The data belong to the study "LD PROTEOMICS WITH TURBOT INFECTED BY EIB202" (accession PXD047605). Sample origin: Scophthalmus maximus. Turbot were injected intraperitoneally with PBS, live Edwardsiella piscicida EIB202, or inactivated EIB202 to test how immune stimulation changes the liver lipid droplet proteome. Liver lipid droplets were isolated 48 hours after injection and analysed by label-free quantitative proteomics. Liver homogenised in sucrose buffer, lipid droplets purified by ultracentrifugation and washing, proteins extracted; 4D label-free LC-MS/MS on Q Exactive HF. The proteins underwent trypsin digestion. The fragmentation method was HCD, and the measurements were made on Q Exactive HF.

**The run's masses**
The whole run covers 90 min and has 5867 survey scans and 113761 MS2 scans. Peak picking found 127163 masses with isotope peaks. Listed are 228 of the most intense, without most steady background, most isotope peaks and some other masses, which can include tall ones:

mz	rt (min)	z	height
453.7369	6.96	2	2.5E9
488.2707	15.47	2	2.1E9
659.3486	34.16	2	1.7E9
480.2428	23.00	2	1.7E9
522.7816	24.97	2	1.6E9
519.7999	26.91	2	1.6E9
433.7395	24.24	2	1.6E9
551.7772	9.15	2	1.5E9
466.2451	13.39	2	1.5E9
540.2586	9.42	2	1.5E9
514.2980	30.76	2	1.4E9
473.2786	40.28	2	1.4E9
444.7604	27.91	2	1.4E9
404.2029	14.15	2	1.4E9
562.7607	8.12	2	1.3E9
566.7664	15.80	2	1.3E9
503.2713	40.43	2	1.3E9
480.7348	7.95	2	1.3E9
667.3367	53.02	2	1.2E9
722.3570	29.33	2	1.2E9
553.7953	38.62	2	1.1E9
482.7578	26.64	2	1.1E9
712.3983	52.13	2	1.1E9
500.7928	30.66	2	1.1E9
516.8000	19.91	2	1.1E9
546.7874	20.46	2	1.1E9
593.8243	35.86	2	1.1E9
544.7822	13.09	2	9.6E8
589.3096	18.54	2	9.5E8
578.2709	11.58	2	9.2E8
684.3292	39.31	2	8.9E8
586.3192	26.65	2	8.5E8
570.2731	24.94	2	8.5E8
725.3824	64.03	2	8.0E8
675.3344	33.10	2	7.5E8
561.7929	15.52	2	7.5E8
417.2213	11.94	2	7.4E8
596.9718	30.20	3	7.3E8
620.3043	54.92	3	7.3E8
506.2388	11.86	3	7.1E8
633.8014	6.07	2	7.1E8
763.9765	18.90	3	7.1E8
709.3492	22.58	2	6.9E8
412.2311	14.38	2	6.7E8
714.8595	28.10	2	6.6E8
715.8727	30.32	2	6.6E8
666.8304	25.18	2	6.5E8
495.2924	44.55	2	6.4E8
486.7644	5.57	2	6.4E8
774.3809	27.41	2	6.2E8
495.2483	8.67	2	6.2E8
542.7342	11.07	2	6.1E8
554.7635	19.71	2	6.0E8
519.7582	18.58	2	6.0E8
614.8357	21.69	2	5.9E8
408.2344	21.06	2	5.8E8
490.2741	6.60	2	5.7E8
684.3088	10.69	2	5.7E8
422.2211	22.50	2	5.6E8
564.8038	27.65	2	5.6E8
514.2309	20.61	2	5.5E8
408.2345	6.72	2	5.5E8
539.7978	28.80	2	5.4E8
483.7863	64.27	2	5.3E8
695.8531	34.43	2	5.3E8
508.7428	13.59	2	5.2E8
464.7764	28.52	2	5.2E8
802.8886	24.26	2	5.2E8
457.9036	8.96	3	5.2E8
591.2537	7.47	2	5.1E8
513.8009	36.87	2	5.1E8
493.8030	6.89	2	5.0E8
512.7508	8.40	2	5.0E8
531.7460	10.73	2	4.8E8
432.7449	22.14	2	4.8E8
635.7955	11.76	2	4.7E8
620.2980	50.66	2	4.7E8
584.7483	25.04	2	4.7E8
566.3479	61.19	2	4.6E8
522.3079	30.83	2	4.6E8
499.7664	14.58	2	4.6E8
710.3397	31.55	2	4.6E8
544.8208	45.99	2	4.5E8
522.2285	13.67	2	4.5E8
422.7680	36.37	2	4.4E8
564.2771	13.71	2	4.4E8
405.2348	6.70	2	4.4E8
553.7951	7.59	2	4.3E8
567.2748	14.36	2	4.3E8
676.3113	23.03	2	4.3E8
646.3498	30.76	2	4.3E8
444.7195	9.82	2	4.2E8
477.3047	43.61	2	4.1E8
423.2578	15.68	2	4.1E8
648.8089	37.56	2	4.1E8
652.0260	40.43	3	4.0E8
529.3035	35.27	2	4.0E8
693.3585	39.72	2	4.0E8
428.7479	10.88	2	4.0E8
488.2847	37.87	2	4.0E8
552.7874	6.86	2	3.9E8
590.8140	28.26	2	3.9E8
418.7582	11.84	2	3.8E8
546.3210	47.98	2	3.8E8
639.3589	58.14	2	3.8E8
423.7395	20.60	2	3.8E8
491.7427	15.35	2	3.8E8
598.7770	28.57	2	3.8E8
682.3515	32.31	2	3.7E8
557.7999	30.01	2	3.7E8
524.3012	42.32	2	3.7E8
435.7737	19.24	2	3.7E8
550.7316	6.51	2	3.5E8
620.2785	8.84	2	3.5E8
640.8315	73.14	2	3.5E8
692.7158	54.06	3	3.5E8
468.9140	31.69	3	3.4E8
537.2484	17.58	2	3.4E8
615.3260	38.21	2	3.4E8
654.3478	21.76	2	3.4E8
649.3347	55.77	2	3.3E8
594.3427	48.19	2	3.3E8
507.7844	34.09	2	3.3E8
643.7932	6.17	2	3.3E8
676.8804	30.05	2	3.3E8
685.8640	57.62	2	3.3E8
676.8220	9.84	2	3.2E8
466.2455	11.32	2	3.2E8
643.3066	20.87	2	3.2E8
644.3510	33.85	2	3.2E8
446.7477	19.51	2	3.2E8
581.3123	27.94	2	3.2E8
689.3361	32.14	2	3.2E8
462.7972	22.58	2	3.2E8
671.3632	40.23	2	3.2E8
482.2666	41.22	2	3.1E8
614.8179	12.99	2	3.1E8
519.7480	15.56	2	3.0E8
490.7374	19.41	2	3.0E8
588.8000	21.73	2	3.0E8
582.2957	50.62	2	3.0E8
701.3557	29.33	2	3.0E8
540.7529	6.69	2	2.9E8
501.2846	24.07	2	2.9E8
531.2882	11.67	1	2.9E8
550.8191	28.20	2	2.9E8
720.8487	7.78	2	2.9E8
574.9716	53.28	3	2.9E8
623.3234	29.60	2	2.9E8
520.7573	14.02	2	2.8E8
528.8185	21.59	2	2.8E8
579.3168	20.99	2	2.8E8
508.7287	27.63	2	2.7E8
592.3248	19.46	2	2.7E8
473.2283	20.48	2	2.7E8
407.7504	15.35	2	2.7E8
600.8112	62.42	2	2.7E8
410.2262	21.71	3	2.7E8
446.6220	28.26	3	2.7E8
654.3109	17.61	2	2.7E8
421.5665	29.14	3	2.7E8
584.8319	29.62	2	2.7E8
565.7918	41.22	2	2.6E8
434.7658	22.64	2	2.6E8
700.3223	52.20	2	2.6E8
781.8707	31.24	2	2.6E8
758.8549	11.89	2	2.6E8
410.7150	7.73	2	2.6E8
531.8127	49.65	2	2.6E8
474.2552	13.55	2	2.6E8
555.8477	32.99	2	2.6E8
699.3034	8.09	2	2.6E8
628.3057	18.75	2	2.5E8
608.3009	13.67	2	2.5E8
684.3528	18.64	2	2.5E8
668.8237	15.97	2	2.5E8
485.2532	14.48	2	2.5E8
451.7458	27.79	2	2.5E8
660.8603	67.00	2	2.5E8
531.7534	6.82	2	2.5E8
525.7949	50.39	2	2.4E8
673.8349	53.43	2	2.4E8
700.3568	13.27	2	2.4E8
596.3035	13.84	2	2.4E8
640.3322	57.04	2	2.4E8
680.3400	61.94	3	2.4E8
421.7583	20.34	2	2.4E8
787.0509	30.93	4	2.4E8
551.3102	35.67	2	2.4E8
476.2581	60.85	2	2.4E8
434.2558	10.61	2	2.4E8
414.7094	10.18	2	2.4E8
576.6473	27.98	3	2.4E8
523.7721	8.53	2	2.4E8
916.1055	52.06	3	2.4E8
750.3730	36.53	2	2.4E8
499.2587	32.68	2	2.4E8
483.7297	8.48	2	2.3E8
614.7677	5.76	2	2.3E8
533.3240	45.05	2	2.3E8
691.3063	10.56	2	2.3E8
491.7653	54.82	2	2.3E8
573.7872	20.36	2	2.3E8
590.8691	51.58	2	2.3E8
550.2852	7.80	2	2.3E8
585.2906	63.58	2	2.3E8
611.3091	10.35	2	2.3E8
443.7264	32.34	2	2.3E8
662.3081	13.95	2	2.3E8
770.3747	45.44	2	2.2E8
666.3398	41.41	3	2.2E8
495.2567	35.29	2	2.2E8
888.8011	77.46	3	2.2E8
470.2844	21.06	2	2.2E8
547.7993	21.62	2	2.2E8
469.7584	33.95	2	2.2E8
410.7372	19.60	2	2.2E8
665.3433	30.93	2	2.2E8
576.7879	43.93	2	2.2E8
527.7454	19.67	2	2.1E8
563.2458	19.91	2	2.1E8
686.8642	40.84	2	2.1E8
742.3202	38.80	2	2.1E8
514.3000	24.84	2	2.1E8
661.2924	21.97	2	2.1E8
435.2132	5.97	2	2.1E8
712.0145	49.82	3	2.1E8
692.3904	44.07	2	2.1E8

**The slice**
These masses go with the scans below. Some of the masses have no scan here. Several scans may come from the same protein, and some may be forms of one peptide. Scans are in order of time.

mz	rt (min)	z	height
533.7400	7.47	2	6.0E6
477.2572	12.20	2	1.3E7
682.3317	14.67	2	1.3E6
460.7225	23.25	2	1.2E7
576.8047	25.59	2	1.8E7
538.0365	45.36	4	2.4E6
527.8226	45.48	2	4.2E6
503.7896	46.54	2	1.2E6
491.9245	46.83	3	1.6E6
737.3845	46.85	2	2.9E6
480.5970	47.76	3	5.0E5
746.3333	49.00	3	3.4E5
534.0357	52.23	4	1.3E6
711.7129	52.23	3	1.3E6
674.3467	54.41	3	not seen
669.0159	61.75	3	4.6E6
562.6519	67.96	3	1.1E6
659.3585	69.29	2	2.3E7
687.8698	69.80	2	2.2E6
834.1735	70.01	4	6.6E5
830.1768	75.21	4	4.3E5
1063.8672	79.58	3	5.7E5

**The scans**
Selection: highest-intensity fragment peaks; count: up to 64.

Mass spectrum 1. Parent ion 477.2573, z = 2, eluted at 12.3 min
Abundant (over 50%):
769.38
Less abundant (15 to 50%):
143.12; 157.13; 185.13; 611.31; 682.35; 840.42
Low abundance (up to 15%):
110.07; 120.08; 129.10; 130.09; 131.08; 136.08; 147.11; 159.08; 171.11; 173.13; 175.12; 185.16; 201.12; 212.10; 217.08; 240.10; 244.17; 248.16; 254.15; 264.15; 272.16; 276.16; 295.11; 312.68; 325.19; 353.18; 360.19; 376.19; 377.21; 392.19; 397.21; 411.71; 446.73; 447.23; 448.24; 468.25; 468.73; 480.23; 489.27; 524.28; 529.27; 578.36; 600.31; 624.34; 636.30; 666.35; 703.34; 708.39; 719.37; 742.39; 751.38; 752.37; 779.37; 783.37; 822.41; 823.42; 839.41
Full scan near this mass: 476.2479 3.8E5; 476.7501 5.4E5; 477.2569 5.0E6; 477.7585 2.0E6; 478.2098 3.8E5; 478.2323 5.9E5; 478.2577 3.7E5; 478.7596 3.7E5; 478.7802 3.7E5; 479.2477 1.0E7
Fragment annotation: 175.12 is y1+ +R, 377.21 is y3+ +TT, 524.28 is y4+ +F, 611.31 is y5+ +S, 682.35 is y6+ +A, 769.38 is y7+ +S, 840.42 is y8+ +A, 185.13 is b2+ +IA, 272.16 is b3+ +S, 360.19 is y3-NH3+, 751.38 is y7-H2O+, 376.19 is y7-H2O++, 822.41 is y8-H2O+, 411.71 is y8-H2O++, 254.15 is b3-H2O+, 325.19 is b4-H2O+, 157.13 is a2+, 244.17 is a3+, 468.25 is precursor-H2O++, 131.08 is int AS-CO, 159.08 is int AS, 120.08 is Imm-F
Assignment: IASASFTTR
How sure: 0.99
From: Glyoxylate reductase/hydroxypyruvate reductase (SMAX5B_007339, A0A2U9BNH5)

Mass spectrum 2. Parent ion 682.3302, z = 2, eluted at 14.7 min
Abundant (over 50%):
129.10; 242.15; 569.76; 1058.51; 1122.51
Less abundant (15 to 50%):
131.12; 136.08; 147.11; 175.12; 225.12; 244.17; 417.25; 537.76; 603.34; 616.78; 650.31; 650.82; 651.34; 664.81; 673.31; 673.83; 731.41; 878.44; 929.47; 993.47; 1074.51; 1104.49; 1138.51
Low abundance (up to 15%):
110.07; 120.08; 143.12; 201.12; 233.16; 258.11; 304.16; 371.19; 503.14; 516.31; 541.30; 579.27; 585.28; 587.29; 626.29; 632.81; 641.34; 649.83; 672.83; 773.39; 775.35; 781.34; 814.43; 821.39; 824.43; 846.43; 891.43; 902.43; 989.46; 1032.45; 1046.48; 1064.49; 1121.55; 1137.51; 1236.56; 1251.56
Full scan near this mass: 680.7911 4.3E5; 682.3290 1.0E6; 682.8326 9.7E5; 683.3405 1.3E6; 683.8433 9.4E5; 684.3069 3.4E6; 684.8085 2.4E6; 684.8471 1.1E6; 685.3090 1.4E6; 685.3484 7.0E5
Fragment annotation: 175.12 is y1+ +R, 304.16 is y2+ +E, 417.25 is y3+ +L, 516.31 is y4+ +V, 603.34 is y5+ +S, 731.41 is y6+ +Q, 878.44 is y7+ +M[Oxidation], 993.47 is y8+ +D, 1122.51 is y9+ +E, 242.15 is b2+ +LQ, 371.19 is b3+ +E, 1058.51 is y9-CH4SO+, 1104.49 is y9-H2O+, 616.78 is y10-H2O++, 225.12 is b2-NH3+
Assignment: LQEDM[Oxidation]QSVLER
How sure: 0.99
From: Acyl-CoA-binding domain-containing protein 5 (SMAX5B_001932, A0A2U9CWP8)

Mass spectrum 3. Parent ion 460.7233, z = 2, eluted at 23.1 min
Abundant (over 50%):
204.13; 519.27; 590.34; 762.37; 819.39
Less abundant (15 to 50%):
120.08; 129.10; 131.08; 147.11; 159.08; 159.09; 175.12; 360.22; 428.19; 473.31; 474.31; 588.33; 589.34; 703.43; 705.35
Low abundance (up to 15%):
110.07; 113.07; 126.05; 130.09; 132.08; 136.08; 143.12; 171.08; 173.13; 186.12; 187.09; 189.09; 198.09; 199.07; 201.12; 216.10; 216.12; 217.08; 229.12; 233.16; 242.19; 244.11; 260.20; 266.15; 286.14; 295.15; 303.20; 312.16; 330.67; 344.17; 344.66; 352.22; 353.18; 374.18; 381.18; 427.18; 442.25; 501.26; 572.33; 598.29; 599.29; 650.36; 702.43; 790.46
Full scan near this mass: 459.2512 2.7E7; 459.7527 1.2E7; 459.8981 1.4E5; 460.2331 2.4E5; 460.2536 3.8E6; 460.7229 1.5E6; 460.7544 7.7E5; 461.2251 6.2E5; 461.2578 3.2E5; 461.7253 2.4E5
Fragment annotation: 175.12 is y1+ +R, 519.27 is y4+ +GTW, 705.35 is y5+ +W, 353.18 is y5++, 762.37 is y6+ +G, 819.39 is y7+ +G, 159.08 is b2+ +TG, 216.10 is b3+ +G, 344.17 is y2-NH3+, 501.26 is y4-H2O+, 344.66 is y5-NH3++, 198.09 is b3-H2O+, 131.08 is a2+, 159.09 is Imm-W
Assignment: TGGWGTWR
How sure: 0.99
From: Glyoxylate reductase/hydroxypyruvate reductase (SMAX5B_007339, A0A2U9BNH5)
Likely co-fragmented peptide: ESLDLGVGK/2 at m/z 459.25, with 147.11 is y1+, 204.13 is y2+, 217.08 is b2+, 303.20 is y3+, 360.22 is y4+, 473.31 is y5+, 588.33 is y6+

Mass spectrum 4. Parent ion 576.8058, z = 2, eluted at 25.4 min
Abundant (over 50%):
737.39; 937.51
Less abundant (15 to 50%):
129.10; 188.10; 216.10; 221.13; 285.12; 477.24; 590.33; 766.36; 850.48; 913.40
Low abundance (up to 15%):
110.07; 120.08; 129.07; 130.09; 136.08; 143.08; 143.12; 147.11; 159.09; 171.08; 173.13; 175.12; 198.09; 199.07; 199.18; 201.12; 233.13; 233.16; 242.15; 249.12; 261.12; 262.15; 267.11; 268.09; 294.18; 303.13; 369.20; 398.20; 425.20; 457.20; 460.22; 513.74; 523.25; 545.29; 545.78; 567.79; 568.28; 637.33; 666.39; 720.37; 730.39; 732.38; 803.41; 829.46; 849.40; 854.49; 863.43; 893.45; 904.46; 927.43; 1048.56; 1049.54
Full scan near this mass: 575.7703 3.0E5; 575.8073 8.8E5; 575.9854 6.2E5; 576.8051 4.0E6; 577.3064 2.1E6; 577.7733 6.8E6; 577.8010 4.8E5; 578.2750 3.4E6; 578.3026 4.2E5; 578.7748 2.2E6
Fragment annotation: 175.12 is y1+ +R, 262.15 is y2+ +S, 477.24 is y4+ +NT, 590.33 is y5+ +I, 737.39 is y6+ +F, 369.20 is y6++, 850.48 is y7+ +I, 937.51 is y8+ +S, 216.10 is b2+ +NT, 303.13 is b3+ +S, 460.22 is y4-NH3+, 720.37 is y6-NH3+, 198.09 is b2-H2O+, 199.07 is b2-NH3+, 285.12 is b3-H2O+, 398.20 is b4-H2O+, 188.10 is a2+, 567.79 is precursor-H2O++, 173.13 is int SI-CO, 201.12 is int SI, 120.08 is Imm-F
Assignment: NTSIFINTSR
How sure: 0.99
From: Glyoxylate reductase/hydroxypyruvate reductase (SMAX5B_007339, A0A2U9BNH5)

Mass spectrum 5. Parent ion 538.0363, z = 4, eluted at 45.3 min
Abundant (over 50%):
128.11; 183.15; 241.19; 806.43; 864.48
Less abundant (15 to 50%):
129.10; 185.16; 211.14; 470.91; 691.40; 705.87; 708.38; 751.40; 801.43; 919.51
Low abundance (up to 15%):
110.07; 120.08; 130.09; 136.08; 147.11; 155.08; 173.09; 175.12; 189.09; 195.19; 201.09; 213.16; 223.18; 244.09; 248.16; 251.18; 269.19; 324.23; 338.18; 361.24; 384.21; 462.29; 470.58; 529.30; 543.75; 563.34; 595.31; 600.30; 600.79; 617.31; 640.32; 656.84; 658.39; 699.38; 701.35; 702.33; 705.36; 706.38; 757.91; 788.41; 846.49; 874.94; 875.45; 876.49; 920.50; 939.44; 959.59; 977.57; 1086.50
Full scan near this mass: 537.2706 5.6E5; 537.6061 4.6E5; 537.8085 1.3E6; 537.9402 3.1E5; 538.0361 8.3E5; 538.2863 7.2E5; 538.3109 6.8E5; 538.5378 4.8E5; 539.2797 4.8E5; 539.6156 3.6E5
Fragment annotation: 147.11 is y1+ +K, 846.49 is y7+, 959.59 is y8+ +L, 708.38 is y12++, 757.91 is y13++ +V, 801.43 is y14++ +S, 874.94 is y15++ +M[Oxidation], 617.31 is y16+++ +T, 213.16 is b2+ +VL, 129.10 is y1-H2O+, 130.09 is y1-NH3+, 699.38 is y12-H2O++, 185.16 is a2+, 110.07 is Imm-H, 120.08 is Imm-F
Assignment: VLSTM[Oxidation]SVGFDHLSLEELKK
How sure: 0.99
From: Glyoxylate reductase/hydroxypyruvate reductase (SMAX5B_007339, A0A2U9BNH5)

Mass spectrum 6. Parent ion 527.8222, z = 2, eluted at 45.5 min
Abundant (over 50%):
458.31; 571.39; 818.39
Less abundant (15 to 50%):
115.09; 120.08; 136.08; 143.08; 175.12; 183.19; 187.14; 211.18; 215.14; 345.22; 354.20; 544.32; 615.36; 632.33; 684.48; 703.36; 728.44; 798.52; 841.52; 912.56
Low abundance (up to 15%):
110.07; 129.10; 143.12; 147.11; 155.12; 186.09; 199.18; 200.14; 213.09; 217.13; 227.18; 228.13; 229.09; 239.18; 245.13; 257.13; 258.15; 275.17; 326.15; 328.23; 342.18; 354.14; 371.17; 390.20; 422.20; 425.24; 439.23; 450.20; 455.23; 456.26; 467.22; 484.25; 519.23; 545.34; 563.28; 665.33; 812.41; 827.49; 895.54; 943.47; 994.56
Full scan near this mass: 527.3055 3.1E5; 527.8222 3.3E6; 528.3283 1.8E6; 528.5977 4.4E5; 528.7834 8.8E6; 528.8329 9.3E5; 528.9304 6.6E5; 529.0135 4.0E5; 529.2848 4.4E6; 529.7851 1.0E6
Fragment annotation: 175.12 is y1+ +R, 345.22 is y3+ +GL, 458.31 is y4+ +L, 571.39 is y5+ +L, 684.48 is y6+ +L, 798.52 is y7+ +N, 912.56 is y8+ +N, 143.08 is b2+ +AA, 257.13 is b3+ +N, 371.17 is b4+ +N, 484.25 is b5+ +L, 895.54 is y8-NH3+, 354.14 is b4-NH3+, 467.22 is b5-NH3+, 115.09 is a2+, 456.26 is a5+, 342.18 is int NNL
Assignment: AANNLLLGLR
How sure: 0.99
From: Glyoxylate reductase/hydroxypyruvate reductase (SMAX5B_007339, A0A2U9BNH5)

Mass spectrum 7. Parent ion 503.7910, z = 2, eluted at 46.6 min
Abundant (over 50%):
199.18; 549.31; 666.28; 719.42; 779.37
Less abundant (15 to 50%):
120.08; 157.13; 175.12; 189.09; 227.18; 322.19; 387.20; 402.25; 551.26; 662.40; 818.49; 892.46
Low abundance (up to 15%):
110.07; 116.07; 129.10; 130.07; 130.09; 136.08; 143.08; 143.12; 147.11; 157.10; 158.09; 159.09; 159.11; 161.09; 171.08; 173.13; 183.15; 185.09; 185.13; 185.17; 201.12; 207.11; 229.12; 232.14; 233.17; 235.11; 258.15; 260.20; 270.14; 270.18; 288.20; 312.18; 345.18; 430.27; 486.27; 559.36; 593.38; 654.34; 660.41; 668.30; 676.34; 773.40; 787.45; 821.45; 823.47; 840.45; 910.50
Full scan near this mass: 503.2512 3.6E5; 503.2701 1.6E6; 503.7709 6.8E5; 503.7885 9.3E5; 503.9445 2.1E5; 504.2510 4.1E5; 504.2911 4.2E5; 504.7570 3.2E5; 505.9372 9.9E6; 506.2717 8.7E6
Fragment annotation: 175.12 is y1+ +R, 232.14 is y2+ +G, 402.25 is y4+ +GL, 549.31 is y5+ +F, 662.40 is y6+ +I, 719.42 is y7+ +G, 818.49 is y8+ +V, 189.09 is b2+ +ST, 345.18 is b4+ +VG, 158.09 is y1-NH3+, 171.08 is b2-H2O+, 270.14 is b3-H2O+, 161.09 is a2+, 258.15 is int TVG, 270.18 is int VGI, 120.08 is Imm-F
Assignment: STVGIFGLGR
How sure: 0.99
From: Glyoxylate reductase/hydroxypyruvate reductase (SMAX5B_007339, A0A2U9BNH5)

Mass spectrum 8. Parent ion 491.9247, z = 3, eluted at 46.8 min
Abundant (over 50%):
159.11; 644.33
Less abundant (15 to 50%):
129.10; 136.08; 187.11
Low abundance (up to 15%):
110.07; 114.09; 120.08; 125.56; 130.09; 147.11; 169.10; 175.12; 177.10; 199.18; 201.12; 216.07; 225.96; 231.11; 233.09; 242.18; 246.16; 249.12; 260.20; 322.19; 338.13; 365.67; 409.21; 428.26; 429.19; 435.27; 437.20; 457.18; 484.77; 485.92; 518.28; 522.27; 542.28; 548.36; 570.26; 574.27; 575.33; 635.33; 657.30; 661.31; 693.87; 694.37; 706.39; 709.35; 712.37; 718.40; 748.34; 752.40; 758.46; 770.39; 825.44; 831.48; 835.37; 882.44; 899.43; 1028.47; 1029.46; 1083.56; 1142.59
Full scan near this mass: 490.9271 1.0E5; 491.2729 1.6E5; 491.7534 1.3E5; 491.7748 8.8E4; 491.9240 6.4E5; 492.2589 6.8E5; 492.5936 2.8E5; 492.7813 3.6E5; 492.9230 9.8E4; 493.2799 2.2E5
Fragment annotation: 147.11 is y1+ +K, 260.20 is y2+ +L, 518.28 is y4+ +EE, 718.40 is y6+ +SL, 831.48 is y7+ +L, 484.77 is y8++ +H, 1083.56 is y9+ +D, 542.28 is y9++, 644.33 is y11++ +GF, 693.87 is y12++ +V, 187.11 is b2+ +SV, 129.10 is y1-H2O+, 130.09 is y1-NH3+, 242.18 is y2-H2O+, 635.33 is y11-H2O++, 169.10 is b2-H2O+, 159.11 is a2+, 485.92 is precursor-H2O+++, 201.12 is int LS, 457.18 is int GFDH, 110.07 is Imm-H, 120.08 is Imm-F, 694.37 is y12++ isotope
Assignment: SVGFDHLSLEELK
How sure: 0.99
From: Glyoxylate reductase/hydroxypyruvate reductase (SMAX5B_007339, A0A2U9BNH5)

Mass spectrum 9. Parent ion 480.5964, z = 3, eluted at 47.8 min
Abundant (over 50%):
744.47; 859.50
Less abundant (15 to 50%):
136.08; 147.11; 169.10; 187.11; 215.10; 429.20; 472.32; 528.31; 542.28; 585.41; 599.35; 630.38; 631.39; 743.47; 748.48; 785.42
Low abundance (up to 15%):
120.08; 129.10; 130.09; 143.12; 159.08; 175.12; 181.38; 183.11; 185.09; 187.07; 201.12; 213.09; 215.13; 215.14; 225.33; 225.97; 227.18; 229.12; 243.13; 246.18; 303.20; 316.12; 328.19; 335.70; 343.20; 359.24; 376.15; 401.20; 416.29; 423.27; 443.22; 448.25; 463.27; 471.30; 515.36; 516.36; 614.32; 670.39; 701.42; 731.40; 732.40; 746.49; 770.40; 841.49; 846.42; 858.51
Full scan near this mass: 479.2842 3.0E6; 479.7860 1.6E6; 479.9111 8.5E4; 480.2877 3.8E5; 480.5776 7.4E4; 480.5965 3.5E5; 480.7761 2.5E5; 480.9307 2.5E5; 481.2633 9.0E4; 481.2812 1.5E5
Fragment annotation: 147.11 is y1+ +K, 471.30 is y4+ +PNL, 528.31 is y5+ +G, 599.35 is y6+ +A, 670.39 is y7+ +A, 335.70 is y7++, 785.42 is y8+ +D, 229.12 is b2+ +ID, 429.20 is b4+ +AE, 542.28 is b5+ +L, 770.40 is b7+ +LD, 129.10 is y1-H2O+, 130.09 is y1-NH3+, 201.12 is a2+, 316.12 is int DAE
Assignment: IDAELLDAAGPNLK
How sure: 0.99
From: Glyoxylate reductase/hydroxypyruvate reductase (SMAX5B_007339, A0A2U9BNH5)
Likely co-fragmented peptide: VDLDVLGVK/2 at m/z 479.28, with 215.10 is b2+, 246.18 is y2+, 303.20 is y3+, 328.19 is b3+, 416.29 is y4+, 443.22 is b4+, 515.36 is y5+, 630.38 is y6+, 743.47 is y7+

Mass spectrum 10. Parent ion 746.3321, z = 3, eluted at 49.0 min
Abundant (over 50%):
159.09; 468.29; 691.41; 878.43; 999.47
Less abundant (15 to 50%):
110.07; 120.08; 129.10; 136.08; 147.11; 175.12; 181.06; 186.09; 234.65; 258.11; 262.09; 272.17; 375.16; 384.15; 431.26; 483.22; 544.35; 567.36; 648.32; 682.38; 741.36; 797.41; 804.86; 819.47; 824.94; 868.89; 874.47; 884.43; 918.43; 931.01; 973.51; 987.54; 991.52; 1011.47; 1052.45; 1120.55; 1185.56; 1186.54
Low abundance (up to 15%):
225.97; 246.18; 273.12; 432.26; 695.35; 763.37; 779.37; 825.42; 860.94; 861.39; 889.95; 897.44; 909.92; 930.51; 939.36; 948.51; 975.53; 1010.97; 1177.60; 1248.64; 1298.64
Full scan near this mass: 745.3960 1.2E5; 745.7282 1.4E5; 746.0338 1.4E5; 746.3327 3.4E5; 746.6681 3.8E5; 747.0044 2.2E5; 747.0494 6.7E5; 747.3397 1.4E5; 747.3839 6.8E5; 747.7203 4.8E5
Fragment annotation: -
Assignment: no reliable match

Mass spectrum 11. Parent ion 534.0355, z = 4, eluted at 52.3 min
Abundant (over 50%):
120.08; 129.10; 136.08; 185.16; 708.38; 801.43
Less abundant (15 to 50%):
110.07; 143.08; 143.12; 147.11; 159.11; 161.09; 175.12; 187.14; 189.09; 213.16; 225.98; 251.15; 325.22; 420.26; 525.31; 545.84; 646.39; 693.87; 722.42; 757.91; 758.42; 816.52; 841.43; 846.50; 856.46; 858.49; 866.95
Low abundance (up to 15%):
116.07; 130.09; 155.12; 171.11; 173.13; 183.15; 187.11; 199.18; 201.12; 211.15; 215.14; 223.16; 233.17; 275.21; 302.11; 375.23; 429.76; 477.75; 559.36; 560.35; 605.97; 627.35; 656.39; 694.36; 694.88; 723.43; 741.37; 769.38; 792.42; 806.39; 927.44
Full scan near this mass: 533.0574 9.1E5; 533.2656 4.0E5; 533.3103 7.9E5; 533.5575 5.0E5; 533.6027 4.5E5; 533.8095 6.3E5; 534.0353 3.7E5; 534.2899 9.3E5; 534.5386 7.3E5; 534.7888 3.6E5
Compared with scan 5, this peptide measures about 16.00 Da lighter. Shared peaks include scan 5's b2+, y1+, y7+, y12++, y13++ and y14++. Shifted by that mass, divided by the ion's charge: that scan's y15++ to 866.95.
Fragment annotation: 147.11 is y1+ +K, 275.21 is y2+ +K, 846.50 is y7+, 708.38 is y12++, 757.91 is y13++ +V, 801.43 is y14++ +S, 866.95 is y15++ +M, 213.16 is b2+ +VL, 129.10 is y1-H2O+, 130.09 is y1-NH3+, 792.42 is y14-H2O++, 185.16 is a2+, 110.07 is Imm-H, 120.08 is Imm-F, 758.42 is y13++ isotope
Assignment: VLSTMSVGFDHLSLEELKK
How sure: 0.99
From: Glyoxylate reductase/hydroxypyruvate reductase (SMAX5B_007339, A0A2U9BNH5)

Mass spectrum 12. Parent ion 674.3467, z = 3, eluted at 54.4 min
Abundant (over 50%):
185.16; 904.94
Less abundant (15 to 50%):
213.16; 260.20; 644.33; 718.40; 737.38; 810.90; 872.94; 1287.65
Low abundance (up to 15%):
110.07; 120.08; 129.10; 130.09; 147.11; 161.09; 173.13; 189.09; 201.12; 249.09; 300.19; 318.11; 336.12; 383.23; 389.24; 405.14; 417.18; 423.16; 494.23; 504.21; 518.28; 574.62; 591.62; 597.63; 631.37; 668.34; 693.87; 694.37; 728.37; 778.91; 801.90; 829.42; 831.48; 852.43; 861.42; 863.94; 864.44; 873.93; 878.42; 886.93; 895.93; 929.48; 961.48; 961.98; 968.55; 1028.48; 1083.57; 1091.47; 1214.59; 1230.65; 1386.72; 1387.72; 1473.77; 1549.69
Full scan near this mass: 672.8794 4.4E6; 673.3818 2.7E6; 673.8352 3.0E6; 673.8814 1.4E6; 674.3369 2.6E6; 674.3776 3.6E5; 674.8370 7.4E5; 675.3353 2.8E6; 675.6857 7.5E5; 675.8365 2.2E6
Against scan 5, this peptide measures about 128.10 Da lighter. Recurring here: that scan's b2+ and y1+. Shifted by that mass, divided by the ion's charge: that scan's y7+ to 718.40 (y6+ here), y8+ to 831.48 (y7+ here), y12++ to 644.33 (y11++ here), y13++ to 693.87 (y12++ here), y14++ to 737.38 (y13++ here).
Fragment annotation: 147.11 is y1+ +K, 260.20 is y2+ +L, 389.24 is y3+ +E, 518.28 is y4+ +E, 631.37 is y5+ +L, 718.40 is y6+ +S, 831.48 is y7+ +L, 968.55 is y8+ +H, 1083.57 is y9+ +D, 1230.65 is y10+ +F, 1287.65 is y11+ +G, 644.33 is y11++, 1386.72 is y12+ +V, 693.87 is y12++, 1473.77 is y13+ +S, 737.38 is y13++, 810.90 is y14++ +M[Oxidation], 861.42 is y15++ +T, 574.62 is y15+++, 904.94 is y16++ +S, 961.48 is y17++ +L, 213.16 is b2+ +VL, 300.19 is b3+ +S, 129.10 is y1-H2O+, 130.09 is y1-NH3+, 728.37 is y13-H2O++, 801.90 is y14-H2O++, 829.42 is y15-CH4SO++, 852.43 is y15-H2O++, 872.94 is y16-CH4SO++, 895.93 is y16-H2O++, 929.48 is y17-CH4SO++, 383.23 is b4-H2O+, 185.16 is a2+, 668.34 is precursor-H2O+++, 161.09 is int ST-CO, 173.13 is int LS-CO, 189.09 is int ST, 201.12 is int LS, 249.09 is int TM[Oxidation], 318.11 is int STM[Oxidation]-H2O, 336.12 is int STM[Oxidation], 423.16 is int STM[Oxidation]S, 110.07 is Imm-H, 120.08 is Imm-F, 961.98 is y17++ isotope, 1387.72 is y12+ isotope
Assignment: VLSTM[Oxidation]SVGFDHLSLEELK
How sure: 0.99
From: Glyoxylate reductase/hydroxypyruvate reductase (SMAX5B_007339, A0A2U9BNH5)

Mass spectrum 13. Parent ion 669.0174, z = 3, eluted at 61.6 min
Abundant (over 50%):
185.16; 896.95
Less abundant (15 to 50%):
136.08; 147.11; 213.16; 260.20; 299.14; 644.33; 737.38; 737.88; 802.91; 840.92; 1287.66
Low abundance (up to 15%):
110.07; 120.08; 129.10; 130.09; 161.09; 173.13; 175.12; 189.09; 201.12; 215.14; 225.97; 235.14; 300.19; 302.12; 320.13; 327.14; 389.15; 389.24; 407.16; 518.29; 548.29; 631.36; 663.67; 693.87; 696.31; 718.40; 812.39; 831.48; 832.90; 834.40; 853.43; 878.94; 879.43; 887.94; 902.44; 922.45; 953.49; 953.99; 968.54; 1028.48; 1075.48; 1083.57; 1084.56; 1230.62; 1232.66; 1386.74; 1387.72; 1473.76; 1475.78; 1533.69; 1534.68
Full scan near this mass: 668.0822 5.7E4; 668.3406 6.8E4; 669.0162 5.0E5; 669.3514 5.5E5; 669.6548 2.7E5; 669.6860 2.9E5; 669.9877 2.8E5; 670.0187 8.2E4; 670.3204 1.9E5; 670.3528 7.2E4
Relative to scan 12, the neutral mass is about 15.99 Da lighter. Recurring here: that scan's y7+, y8+, y9+, y10+, y12+, y12++, y13+ and y13++. Shifted by that mass, divided by the ion's charge: scan 12's y14++ to 802.91, y15++ to 853.43, y16++ to 896.95, y17++ to 953.49.
Fragment annotation: 147.11 is y1+ +K, 260.20 is y2+ +L, 389.24 is y3+ +E, 518.29 is y4+ +E, 631.36 is y5+ +L, 718.40 is y6+ +S, 831.48 is y7+ +L, 968.54 is y8+ +H, 1083.57 is y9+ +D, 1230.62 is y10+ +F, 1386.74 is y12+ +VG, 693.87 is y12++, 1473.76 is y13+ +S, 737.38 is y13++, 802.91 is y14++ +M, 853.43 is y15++ +T, 896.95 is y16++ +S, 953.49 is y17++ +L, 213.16 is b2+ +VL, 300.19 is b3+ +S, 1287.66 is b12+, 644.33 is b12++, 129.10 is y1-H2O+, 130.09 is y1-NH3+, 887.94 is y16-H2O++, 185.16 is a2+, 161.09 is int ST-CO, 173.13 is int LS-CO, 189.09 is int ST, 201.12 is int LS, 302.12 is int STM-H2O, 320.13 is int STM, 407.16 is int STMS, 110.07 is Imm-H, 120.08 is Imm-F, 737.88 is y13++ isotope, 953.99 is y17++ isotope
Assignment: VLSTMSVGFDHLSLEELK
How sure: 0.99
From: Glyoxylate reductase/hydroxypyruvate reductase (SMAX5B_007339, A0A2U9BNH5)

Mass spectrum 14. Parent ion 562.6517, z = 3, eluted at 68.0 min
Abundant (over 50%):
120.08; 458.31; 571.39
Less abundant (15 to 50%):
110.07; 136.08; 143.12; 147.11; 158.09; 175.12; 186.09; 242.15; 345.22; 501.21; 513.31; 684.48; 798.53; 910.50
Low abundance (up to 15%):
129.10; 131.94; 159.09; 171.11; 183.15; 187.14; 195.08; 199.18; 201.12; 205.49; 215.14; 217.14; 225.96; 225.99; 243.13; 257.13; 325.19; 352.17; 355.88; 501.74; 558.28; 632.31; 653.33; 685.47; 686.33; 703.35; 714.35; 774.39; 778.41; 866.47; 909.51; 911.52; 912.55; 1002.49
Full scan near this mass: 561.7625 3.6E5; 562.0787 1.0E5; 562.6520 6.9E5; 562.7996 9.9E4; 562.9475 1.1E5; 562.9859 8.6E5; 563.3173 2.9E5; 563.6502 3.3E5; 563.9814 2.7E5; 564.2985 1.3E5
Relative to scan 6, the neutral mass is about 631.30 Da heavier. Shared peaks include that scan's y1+, y3+, y4+, y5+, y6+ and y7+. Shifted by that mass: scan 6's b2+ to 774.39 (b8+ here).
Fragment annotation: 175.12 is y1+ +R, 345.22 is y3+ +GL, 458.31 is y4+ +L, 571.39 is y5+ +L, 684.48 is y6+ +L, 798.53 is y7+ +N, 186.09 is b2+ +NA, 632.31 is b6+, 703.35 is b7+ +A, 774.39 is b8+ +A, 501.21 is b5-H2O+, 686.33 is b7-NH3+, 158.09 is a2+, 143.12 is int LG-CO, 171.11 is int LG
Assignment: NAM[Oxidation]SVLAANNLLLGLR
How sure: 0.99
From: Glyoxylate reductase/hydroxypyruvate reductase (SMAX5B_007339, A0A2U9BNH5)

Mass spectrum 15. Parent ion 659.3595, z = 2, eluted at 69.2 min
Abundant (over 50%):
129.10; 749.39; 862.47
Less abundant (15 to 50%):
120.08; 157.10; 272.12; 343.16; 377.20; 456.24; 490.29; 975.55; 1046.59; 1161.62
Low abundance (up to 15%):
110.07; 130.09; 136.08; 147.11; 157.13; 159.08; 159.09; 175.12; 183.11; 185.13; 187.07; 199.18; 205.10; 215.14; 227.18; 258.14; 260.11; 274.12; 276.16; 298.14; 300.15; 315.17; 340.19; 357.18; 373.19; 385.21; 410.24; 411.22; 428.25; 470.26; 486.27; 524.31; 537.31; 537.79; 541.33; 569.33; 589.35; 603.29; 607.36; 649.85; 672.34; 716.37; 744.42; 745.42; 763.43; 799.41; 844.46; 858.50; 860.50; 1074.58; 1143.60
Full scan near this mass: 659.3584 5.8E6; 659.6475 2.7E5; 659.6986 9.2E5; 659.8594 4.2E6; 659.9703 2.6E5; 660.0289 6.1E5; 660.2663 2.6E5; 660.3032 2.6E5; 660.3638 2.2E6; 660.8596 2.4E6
Fragment annotation: 147.11 is y1+ +K, 276.16 is y2+ +E, 377.20 is y3+ +T, 490.29 is y4+ +L, 589.35 is y5+ +V, 749.39 is y6+ +C[Carbamidomethyl], 862.47 is y7+ +L, 975.55 is y8+ +L, 1046.59 is y9+ +A, 1161.62 is y10+ +D, 157.10 is b2+ +GV, 272.12 is b3+ +D, 343.16 is b4+ +A, 456.24 is b5+ +L, 569.33 is b6+ +L, 130.09 is y1-NH3+, 258.14 is y2-H2O+, 844.46 is y7-H2O+, 1143.60 is y10-H2O+, 129.10 is a2+, 315.17 is a4+, 428.25 is a5+, 541.33 is a6+, 157.13 is int AL-CO, 159.08 is int DA-CO, 185.13 is int AL, 187.07 is int DA, 199.18 is int LL-CO, 215.14 is int LT, 227.18 is int LL, 260.11 is int C[Carbamidomethyl]V, 274.12 is int LC[Carbamidomethyl], 300.15 is int DAL, 486.27 is int LLC[Carbamidomethyl]V
Assignment: GVDALLC[Carbamidomethyl]VLTEK
How sure: 0.99
From: Glyoxylate reductase/hydroxypyruvate reductase (SMAX5B_007339, A0A2U9BNH5)

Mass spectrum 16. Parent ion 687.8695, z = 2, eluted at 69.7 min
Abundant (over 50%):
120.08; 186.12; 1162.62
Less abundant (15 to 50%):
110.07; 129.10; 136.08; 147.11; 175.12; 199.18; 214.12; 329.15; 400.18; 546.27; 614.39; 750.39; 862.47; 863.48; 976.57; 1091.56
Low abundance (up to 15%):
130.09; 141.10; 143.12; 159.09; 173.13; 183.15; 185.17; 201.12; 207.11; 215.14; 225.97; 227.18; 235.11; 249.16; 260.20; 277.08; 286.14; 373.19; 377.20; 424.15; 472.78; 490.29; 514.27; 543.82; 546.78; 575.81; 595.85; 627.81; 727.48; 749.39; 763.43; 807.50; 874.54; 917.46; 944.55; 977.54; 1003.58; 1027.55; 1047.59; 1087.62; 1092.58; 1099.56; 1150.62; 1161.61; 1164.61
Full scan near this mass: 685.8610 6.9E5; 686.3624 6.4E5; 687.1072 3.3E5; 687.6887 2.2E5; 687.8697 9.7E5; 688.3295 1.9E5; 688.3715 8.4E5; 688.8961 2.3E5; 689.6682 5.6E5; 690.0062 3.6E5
Compared with scan 15, the neutral mass is about 57.02 Da heavier. The peaks in common include that scan's y1+, y3+, y4+, y6+, y7+ and y10+. Shifted by that mass: scan 15's b2+ to 214.12, b3+ to 329.15, b4+ to 400.18.
Fragment annotation: 147.11 is y1+ +K, 377.20 is y3+ +TE, 490.29 is y4+ +L, 749.39 is y6+ +C[Carbamidomethyl]V, 862.47 is y7+ +L, 1161.61 is y10+ +DAL, 214.12 is b2+ +[Carbamidomethyl]-GV, 329.15 is b3+ +D, 400.18 is b4+ +A, 1099.56 is b10+, 129.10 is y1-H2O+, 130.09 is y1-NH3+, 186.12 is a2+, 286.14 is int VDA
Assignment: [Carbamidomethyl]-GVDALLC[Carbamidomethyl]VLTEK
How sure: 0.70
From: Glyoxylate reductase/hydroxypyruvate reductase (SMAX5B_007339, A0A2U9BNH5), if the peptide is right

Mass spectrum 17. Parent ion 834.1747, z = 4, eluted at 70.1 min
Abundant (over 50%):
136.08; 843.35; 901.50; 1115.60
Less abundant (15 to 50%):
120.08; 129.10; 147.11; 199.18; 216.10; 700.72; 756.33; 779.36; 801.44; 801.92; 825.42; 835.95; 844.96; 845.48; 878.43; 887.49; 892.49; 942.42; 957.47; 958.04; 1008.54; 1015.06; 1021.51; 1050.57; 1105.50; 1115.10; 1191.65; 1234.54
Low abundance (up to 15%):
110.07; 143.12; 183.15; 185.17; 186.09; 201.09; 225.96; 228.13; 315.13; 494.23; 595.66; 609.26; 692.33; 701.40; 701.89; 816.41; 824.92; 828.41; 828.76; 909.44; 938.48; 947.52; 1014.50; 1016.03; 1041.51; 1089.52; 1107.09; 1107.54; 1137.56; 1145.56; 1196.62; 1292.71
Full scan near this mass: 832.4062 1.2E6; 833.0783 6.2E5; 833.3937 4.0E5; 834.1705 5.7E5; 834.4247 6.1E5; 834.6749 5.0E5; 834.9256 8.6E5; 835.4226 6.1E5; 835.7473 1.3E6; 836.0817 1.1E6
Fragment annotation: 147.11 is y1+ +K, 494.23 is y4+ +EM[Oxidation]A, 609.26 is y5+ +D, 756.33 is y6+ +F, 843.35 is y7+ +S, 942.42 is y8+ +V, 1105.50 is y9+ +Y, 1234.54 is y10+ +E, 938.48 is b8+, 1191.65 is b10+ +PR, 801.44 is b14++, 844.96 is b15++ +S, 901.50 is b16++ +L, 958.04 is b17++ +I, 1015.06 is b18++ +N, 1050.57 is b19++ +A, 700.72 is b19+++, 1115.10 is b20++ +E, 1196.62 is b21++ +Y, 129.10 is y1-H2O+, 692.33 is y6-CH4SO+, 779.36 is y7-CH4SO+, 878.43 is y8-CH4SO+, 1014.50 is y18-H2O++, 835.95 is b15-H2O++, 892.49 is b16-H2O++, 186.09 is int NA, 201.09 is int AE, 228.13 is int IN, 315.13 is int NAE, 120.08 is Imm-F, 136.08 is Imm-Y, 1115.60 is b20++ isotope
Assignment: KFIYTDVAPRPELASLINAEYVSFDEM[Oxidation]AK
How sure: 0.99
From: Glyoxylate reductase/hydroxypyruvate reductase (SMAX5B_007339, A0A2U9BNH5)

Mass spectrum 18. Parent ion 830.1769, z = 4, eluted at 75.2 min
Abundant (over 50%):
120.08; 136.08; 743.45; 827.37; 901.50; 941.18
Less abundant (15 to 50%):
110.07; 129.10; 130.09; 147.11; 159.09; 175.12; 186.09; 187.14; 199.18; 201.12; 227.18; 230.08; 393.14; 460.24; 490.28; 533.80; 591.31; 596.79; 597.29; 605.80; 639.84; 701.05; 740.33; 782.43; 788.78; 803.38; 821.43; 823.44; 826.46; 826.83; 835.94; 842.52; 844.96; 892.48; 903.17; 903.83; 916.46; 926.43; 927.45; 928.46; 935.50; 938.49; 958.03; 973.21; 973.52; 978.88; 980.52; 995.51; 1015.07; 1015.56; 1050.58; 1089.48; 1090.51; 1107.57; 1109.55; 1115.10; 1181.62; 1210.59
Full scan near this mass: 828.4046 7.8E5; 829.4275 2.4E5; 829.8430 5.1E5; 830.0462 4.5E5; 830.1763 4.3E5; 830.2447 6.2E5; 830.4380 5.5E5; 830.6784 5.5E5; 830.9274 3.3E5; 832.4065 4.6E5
Against scan 17, this peptide measures about 15.99 Da lighter. Recurring here: scan 17's b8+, b15++, b16++, b17++, b18++, b19++, b20++ and y1+. Shifted by that mass: scan 17's y6+ to 740.33, y7+ to 827.37, y8+ to 926.43, y9+ to 1089.48.
Fragment annotation: 147.11 is y1+ +K, 740.33 is y6+, 827.37 is y7+ +S, 926.43 is y8+ +V, 1089.48 is y9+ +Y, 938.49 is b8+, 844.96 is b15++, 901.50 is b16++ +L, 958.03 is b17++ +I, 1015.07 is b18++ +N, 1050.58 is b19++ +A, 1115.10 is b20++ +E, 129.10 is y1-H2O+, 130.09 is y1-NH3+, 201.12 is y2-NH3+, 835.94 is b15-H2O++, 892.48 is b16-H2O++, 120.08 is Imm-F, 136.08 is Imm-Y, 1015.56 is b18++ isotope
Assignment: KFIYTDVAPRPELASLINAEYVSFDEMAK
How sure: 0.90
From: Glyoxylate reductase/hydroxypyruvate reductase (SMAX5B_007339, A0A2U9BNH5)

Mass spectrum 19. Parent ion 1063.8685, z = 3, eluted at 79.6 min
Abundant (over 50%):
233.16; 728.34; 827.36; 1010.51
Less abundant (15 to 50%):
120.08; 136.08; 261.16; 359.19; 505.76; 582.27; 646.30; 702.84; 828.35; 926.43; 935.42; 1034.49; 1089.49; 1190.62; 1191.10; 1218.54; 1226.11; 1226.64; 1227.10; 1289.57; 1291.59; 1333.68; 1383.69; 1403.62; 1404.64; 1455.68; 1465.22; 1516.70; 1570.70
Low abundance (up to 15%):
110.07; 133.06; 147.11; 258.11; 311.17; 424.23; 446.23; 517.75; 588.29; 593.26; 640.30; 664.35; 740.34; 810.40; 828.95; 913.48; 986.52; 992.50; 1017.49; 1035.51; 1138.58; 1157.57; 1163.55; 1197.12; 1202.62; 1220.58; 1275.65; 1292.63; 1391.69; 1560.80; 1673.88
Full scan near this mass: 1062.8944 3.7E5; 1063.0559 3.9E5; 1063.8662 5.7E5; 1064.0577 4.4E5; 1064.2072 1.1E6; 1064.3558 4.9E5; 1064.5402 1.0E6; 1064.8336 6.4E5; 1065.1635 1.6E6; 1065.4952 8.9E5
Against scan 18, the neutral mass is about 128.09 Da lighter. The peaks in common include scan 18's y1+, y6+, y7+, y8+ and y9+. Moved by the same mass, divided by the ion's charge: scan 18's b8+ to 810.40 (b7+ here), b19++ to 986.52 (b18++ here).
Fragment annotation: 147.11 is y1+ +K, 593.26 is y5+, 740.34 is y6+ +F, 827.36 is y7+ +S, 926.43 is y8+ +V, 1089.49 is y9+ +Y, 1218.54 is y10+ +E, 1289.57 is y11+ +A, 1403.62 is y12+ +N, 1516.70 is y13+ +I, 1190.62 is y21++, 1226.11 is y22++ +A, 1275.65 is y23++ +V, 1383.69 is y25++ +TD, 1465.22 is y26++ +Y, 261.16 is b2+ +FI, 424.23 is b3+ +Y, 640.30 is b5+ +TD, 810.40 is b7+ +VA, 1560.80 is b14+, 1673.88 is b15+ +L, 986.52 is b18++ +INA, 828.95 is b15-NH3++, 233.16 is a2+, 120.08 is Imm-F, 136.08 is Imm-Y
Assignment: FIYTDVAPRPELASLINAEYVSFDEMAK
How sure: 0.99
From: Glyoxylate reductase/hydroxypyruvate reductase (SMAX5B_007339, A0A2U9BNH5)
Likely co-fragmented peptide: NPVNYFAEVEQLAFDPSNM[Oxidation]PPGIEASPDK/3 at m/z 1064.83, with 311.17 is b3+, 359.19 is y3+, 446.23 is y4+, 646.30 is y6+, 1010.51 is y10+, 1034.49 is b9+, 1291.59 is b11+, 1455.68 is y14+, 1570.70 is y15+

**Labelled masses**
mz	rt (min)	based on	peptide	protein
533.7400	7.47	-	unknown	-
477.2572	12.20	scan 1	IASASFTTR	Glyoxylate reductase/hydroxypyruvate reductase (A0A2U9BNH5)
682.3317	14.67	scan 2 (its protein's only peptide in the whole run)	LQEDM[Oxidation]QSVLER	Acyl-CoA-binding domain-containing protein 5 (A0A2U9CWP8) (rests on one peptide)
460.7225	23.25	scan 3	TGGWGTWR	Glyoxylate reductase/hydroxypyruvate reductase (A0A2U9BNH5)
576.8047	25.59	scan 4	NTSIFINTSR	Glyoxylate reductase/hydroxypyruvate reductase (A0A2U9BNH5)
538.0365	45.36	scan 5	VLSTM[Oxidation]SVGFDHLSLEELKK	Glyoxylate reductase/hydroxypyruvate reductase (A0A2U9BNH5)
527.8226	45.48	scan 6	AANNLLLGLR	Glyoxylate reductase/hydroxypyruvate reductase (A0A2U9BNH5)
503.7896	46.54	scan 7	STVGIFGLGR	Glyoxylate reductase/hydroxypyruvate reductase (A0A2U9BNH5)
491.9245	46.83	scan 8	SVGFDHLSLEELK	Glyoxylate reductase/hydroxypyruvate reductase (A0A2U9BNH5)
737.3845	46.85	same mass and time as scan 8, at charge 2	SVGFDHLSLEELK	Glyoxylate reductase/hydroxypyruvate reductase (A0A2U9BNH5)
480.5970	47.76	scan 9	IDAELLDAAGPNLK	Glyoxylate reductase/hydroxypyruvate reductase (A0A2U9BNH5)
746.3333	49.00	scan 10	unknown	-
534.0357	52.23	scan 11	VLSTMSVGFDHLSLEELKK	Glyoxylate reductase/hydroxypyruvate reductase (A0A2U9BNH5)
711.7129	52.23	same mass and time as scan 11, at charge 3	VLSTMSVGFDHLSLEELKK	Glyoxylate reductase/hydroxypyruvate reductase (A0A2U9BNH5)
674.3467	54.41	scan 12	VLSTM[Oxidation]SVGFDHLSLEELK	Glyoxylate reductase/hydroxypyruvate reductase (A0A2U9BNH5)
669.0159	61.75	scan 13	VLSTMSVGFDHLSLEELK	Glyoxylate reductase/hydroxypyruvate reductase (A0A2U9BNH5)
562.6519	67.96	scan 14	NAM[Oxidation]SVLAANNLLLGLR	Glyoxylate reductase/hydroxypyruvate reductase (A0A2U9BNH5)
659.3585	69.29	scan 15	GVDALLC[Carbamidomethyl]VLTEK	Glyoxylate reductase/hydroxypyruvate reductase (A0A2U9BNH5)
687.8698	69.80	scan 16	[Carbamidomethyl]-GVDALLC[Carbamidomethyl]VLTEK (uncertain)	Glyoxylate reductase/hydroxypyruvate reductase (A0A2U9BNH5), if the peptide is right
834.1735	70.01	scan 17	KFIYTDVAPRPELASLINAEYVSFDEM[Oxidation]AK	Glyoxylate reductase/hydroxypyruvate reductase (A0A2U9BNH5)
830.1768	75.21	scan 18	KFIYTDVAPRPELASLINAEYVSFDEMAK	Glyoxylate reductase/hydroxypyruvate reductase (A0A2U9BNH5)
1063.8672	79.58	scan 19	FIYTDVAPRPELASLINAEYVSFDEMAK	Glyoxylate reductase/hydroxypyruvate reductase (A0A2U9BNH5)

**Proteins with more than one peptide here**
- Scans 1, 3, 4, 5, 6, 7, 8, 9, 11, 12, 13, 14, 15, 17, 18 and 19: 13 peptides of Glyoxylate reductase/hydroxypyruvate reductase (SMAX5B_007339, A0A2U9BNH5). These scans cover residues 80-124, 164-171, 183-192, 208-236, 265-274 and 323-347 of its 357 residues. Scan 16 may belong here too.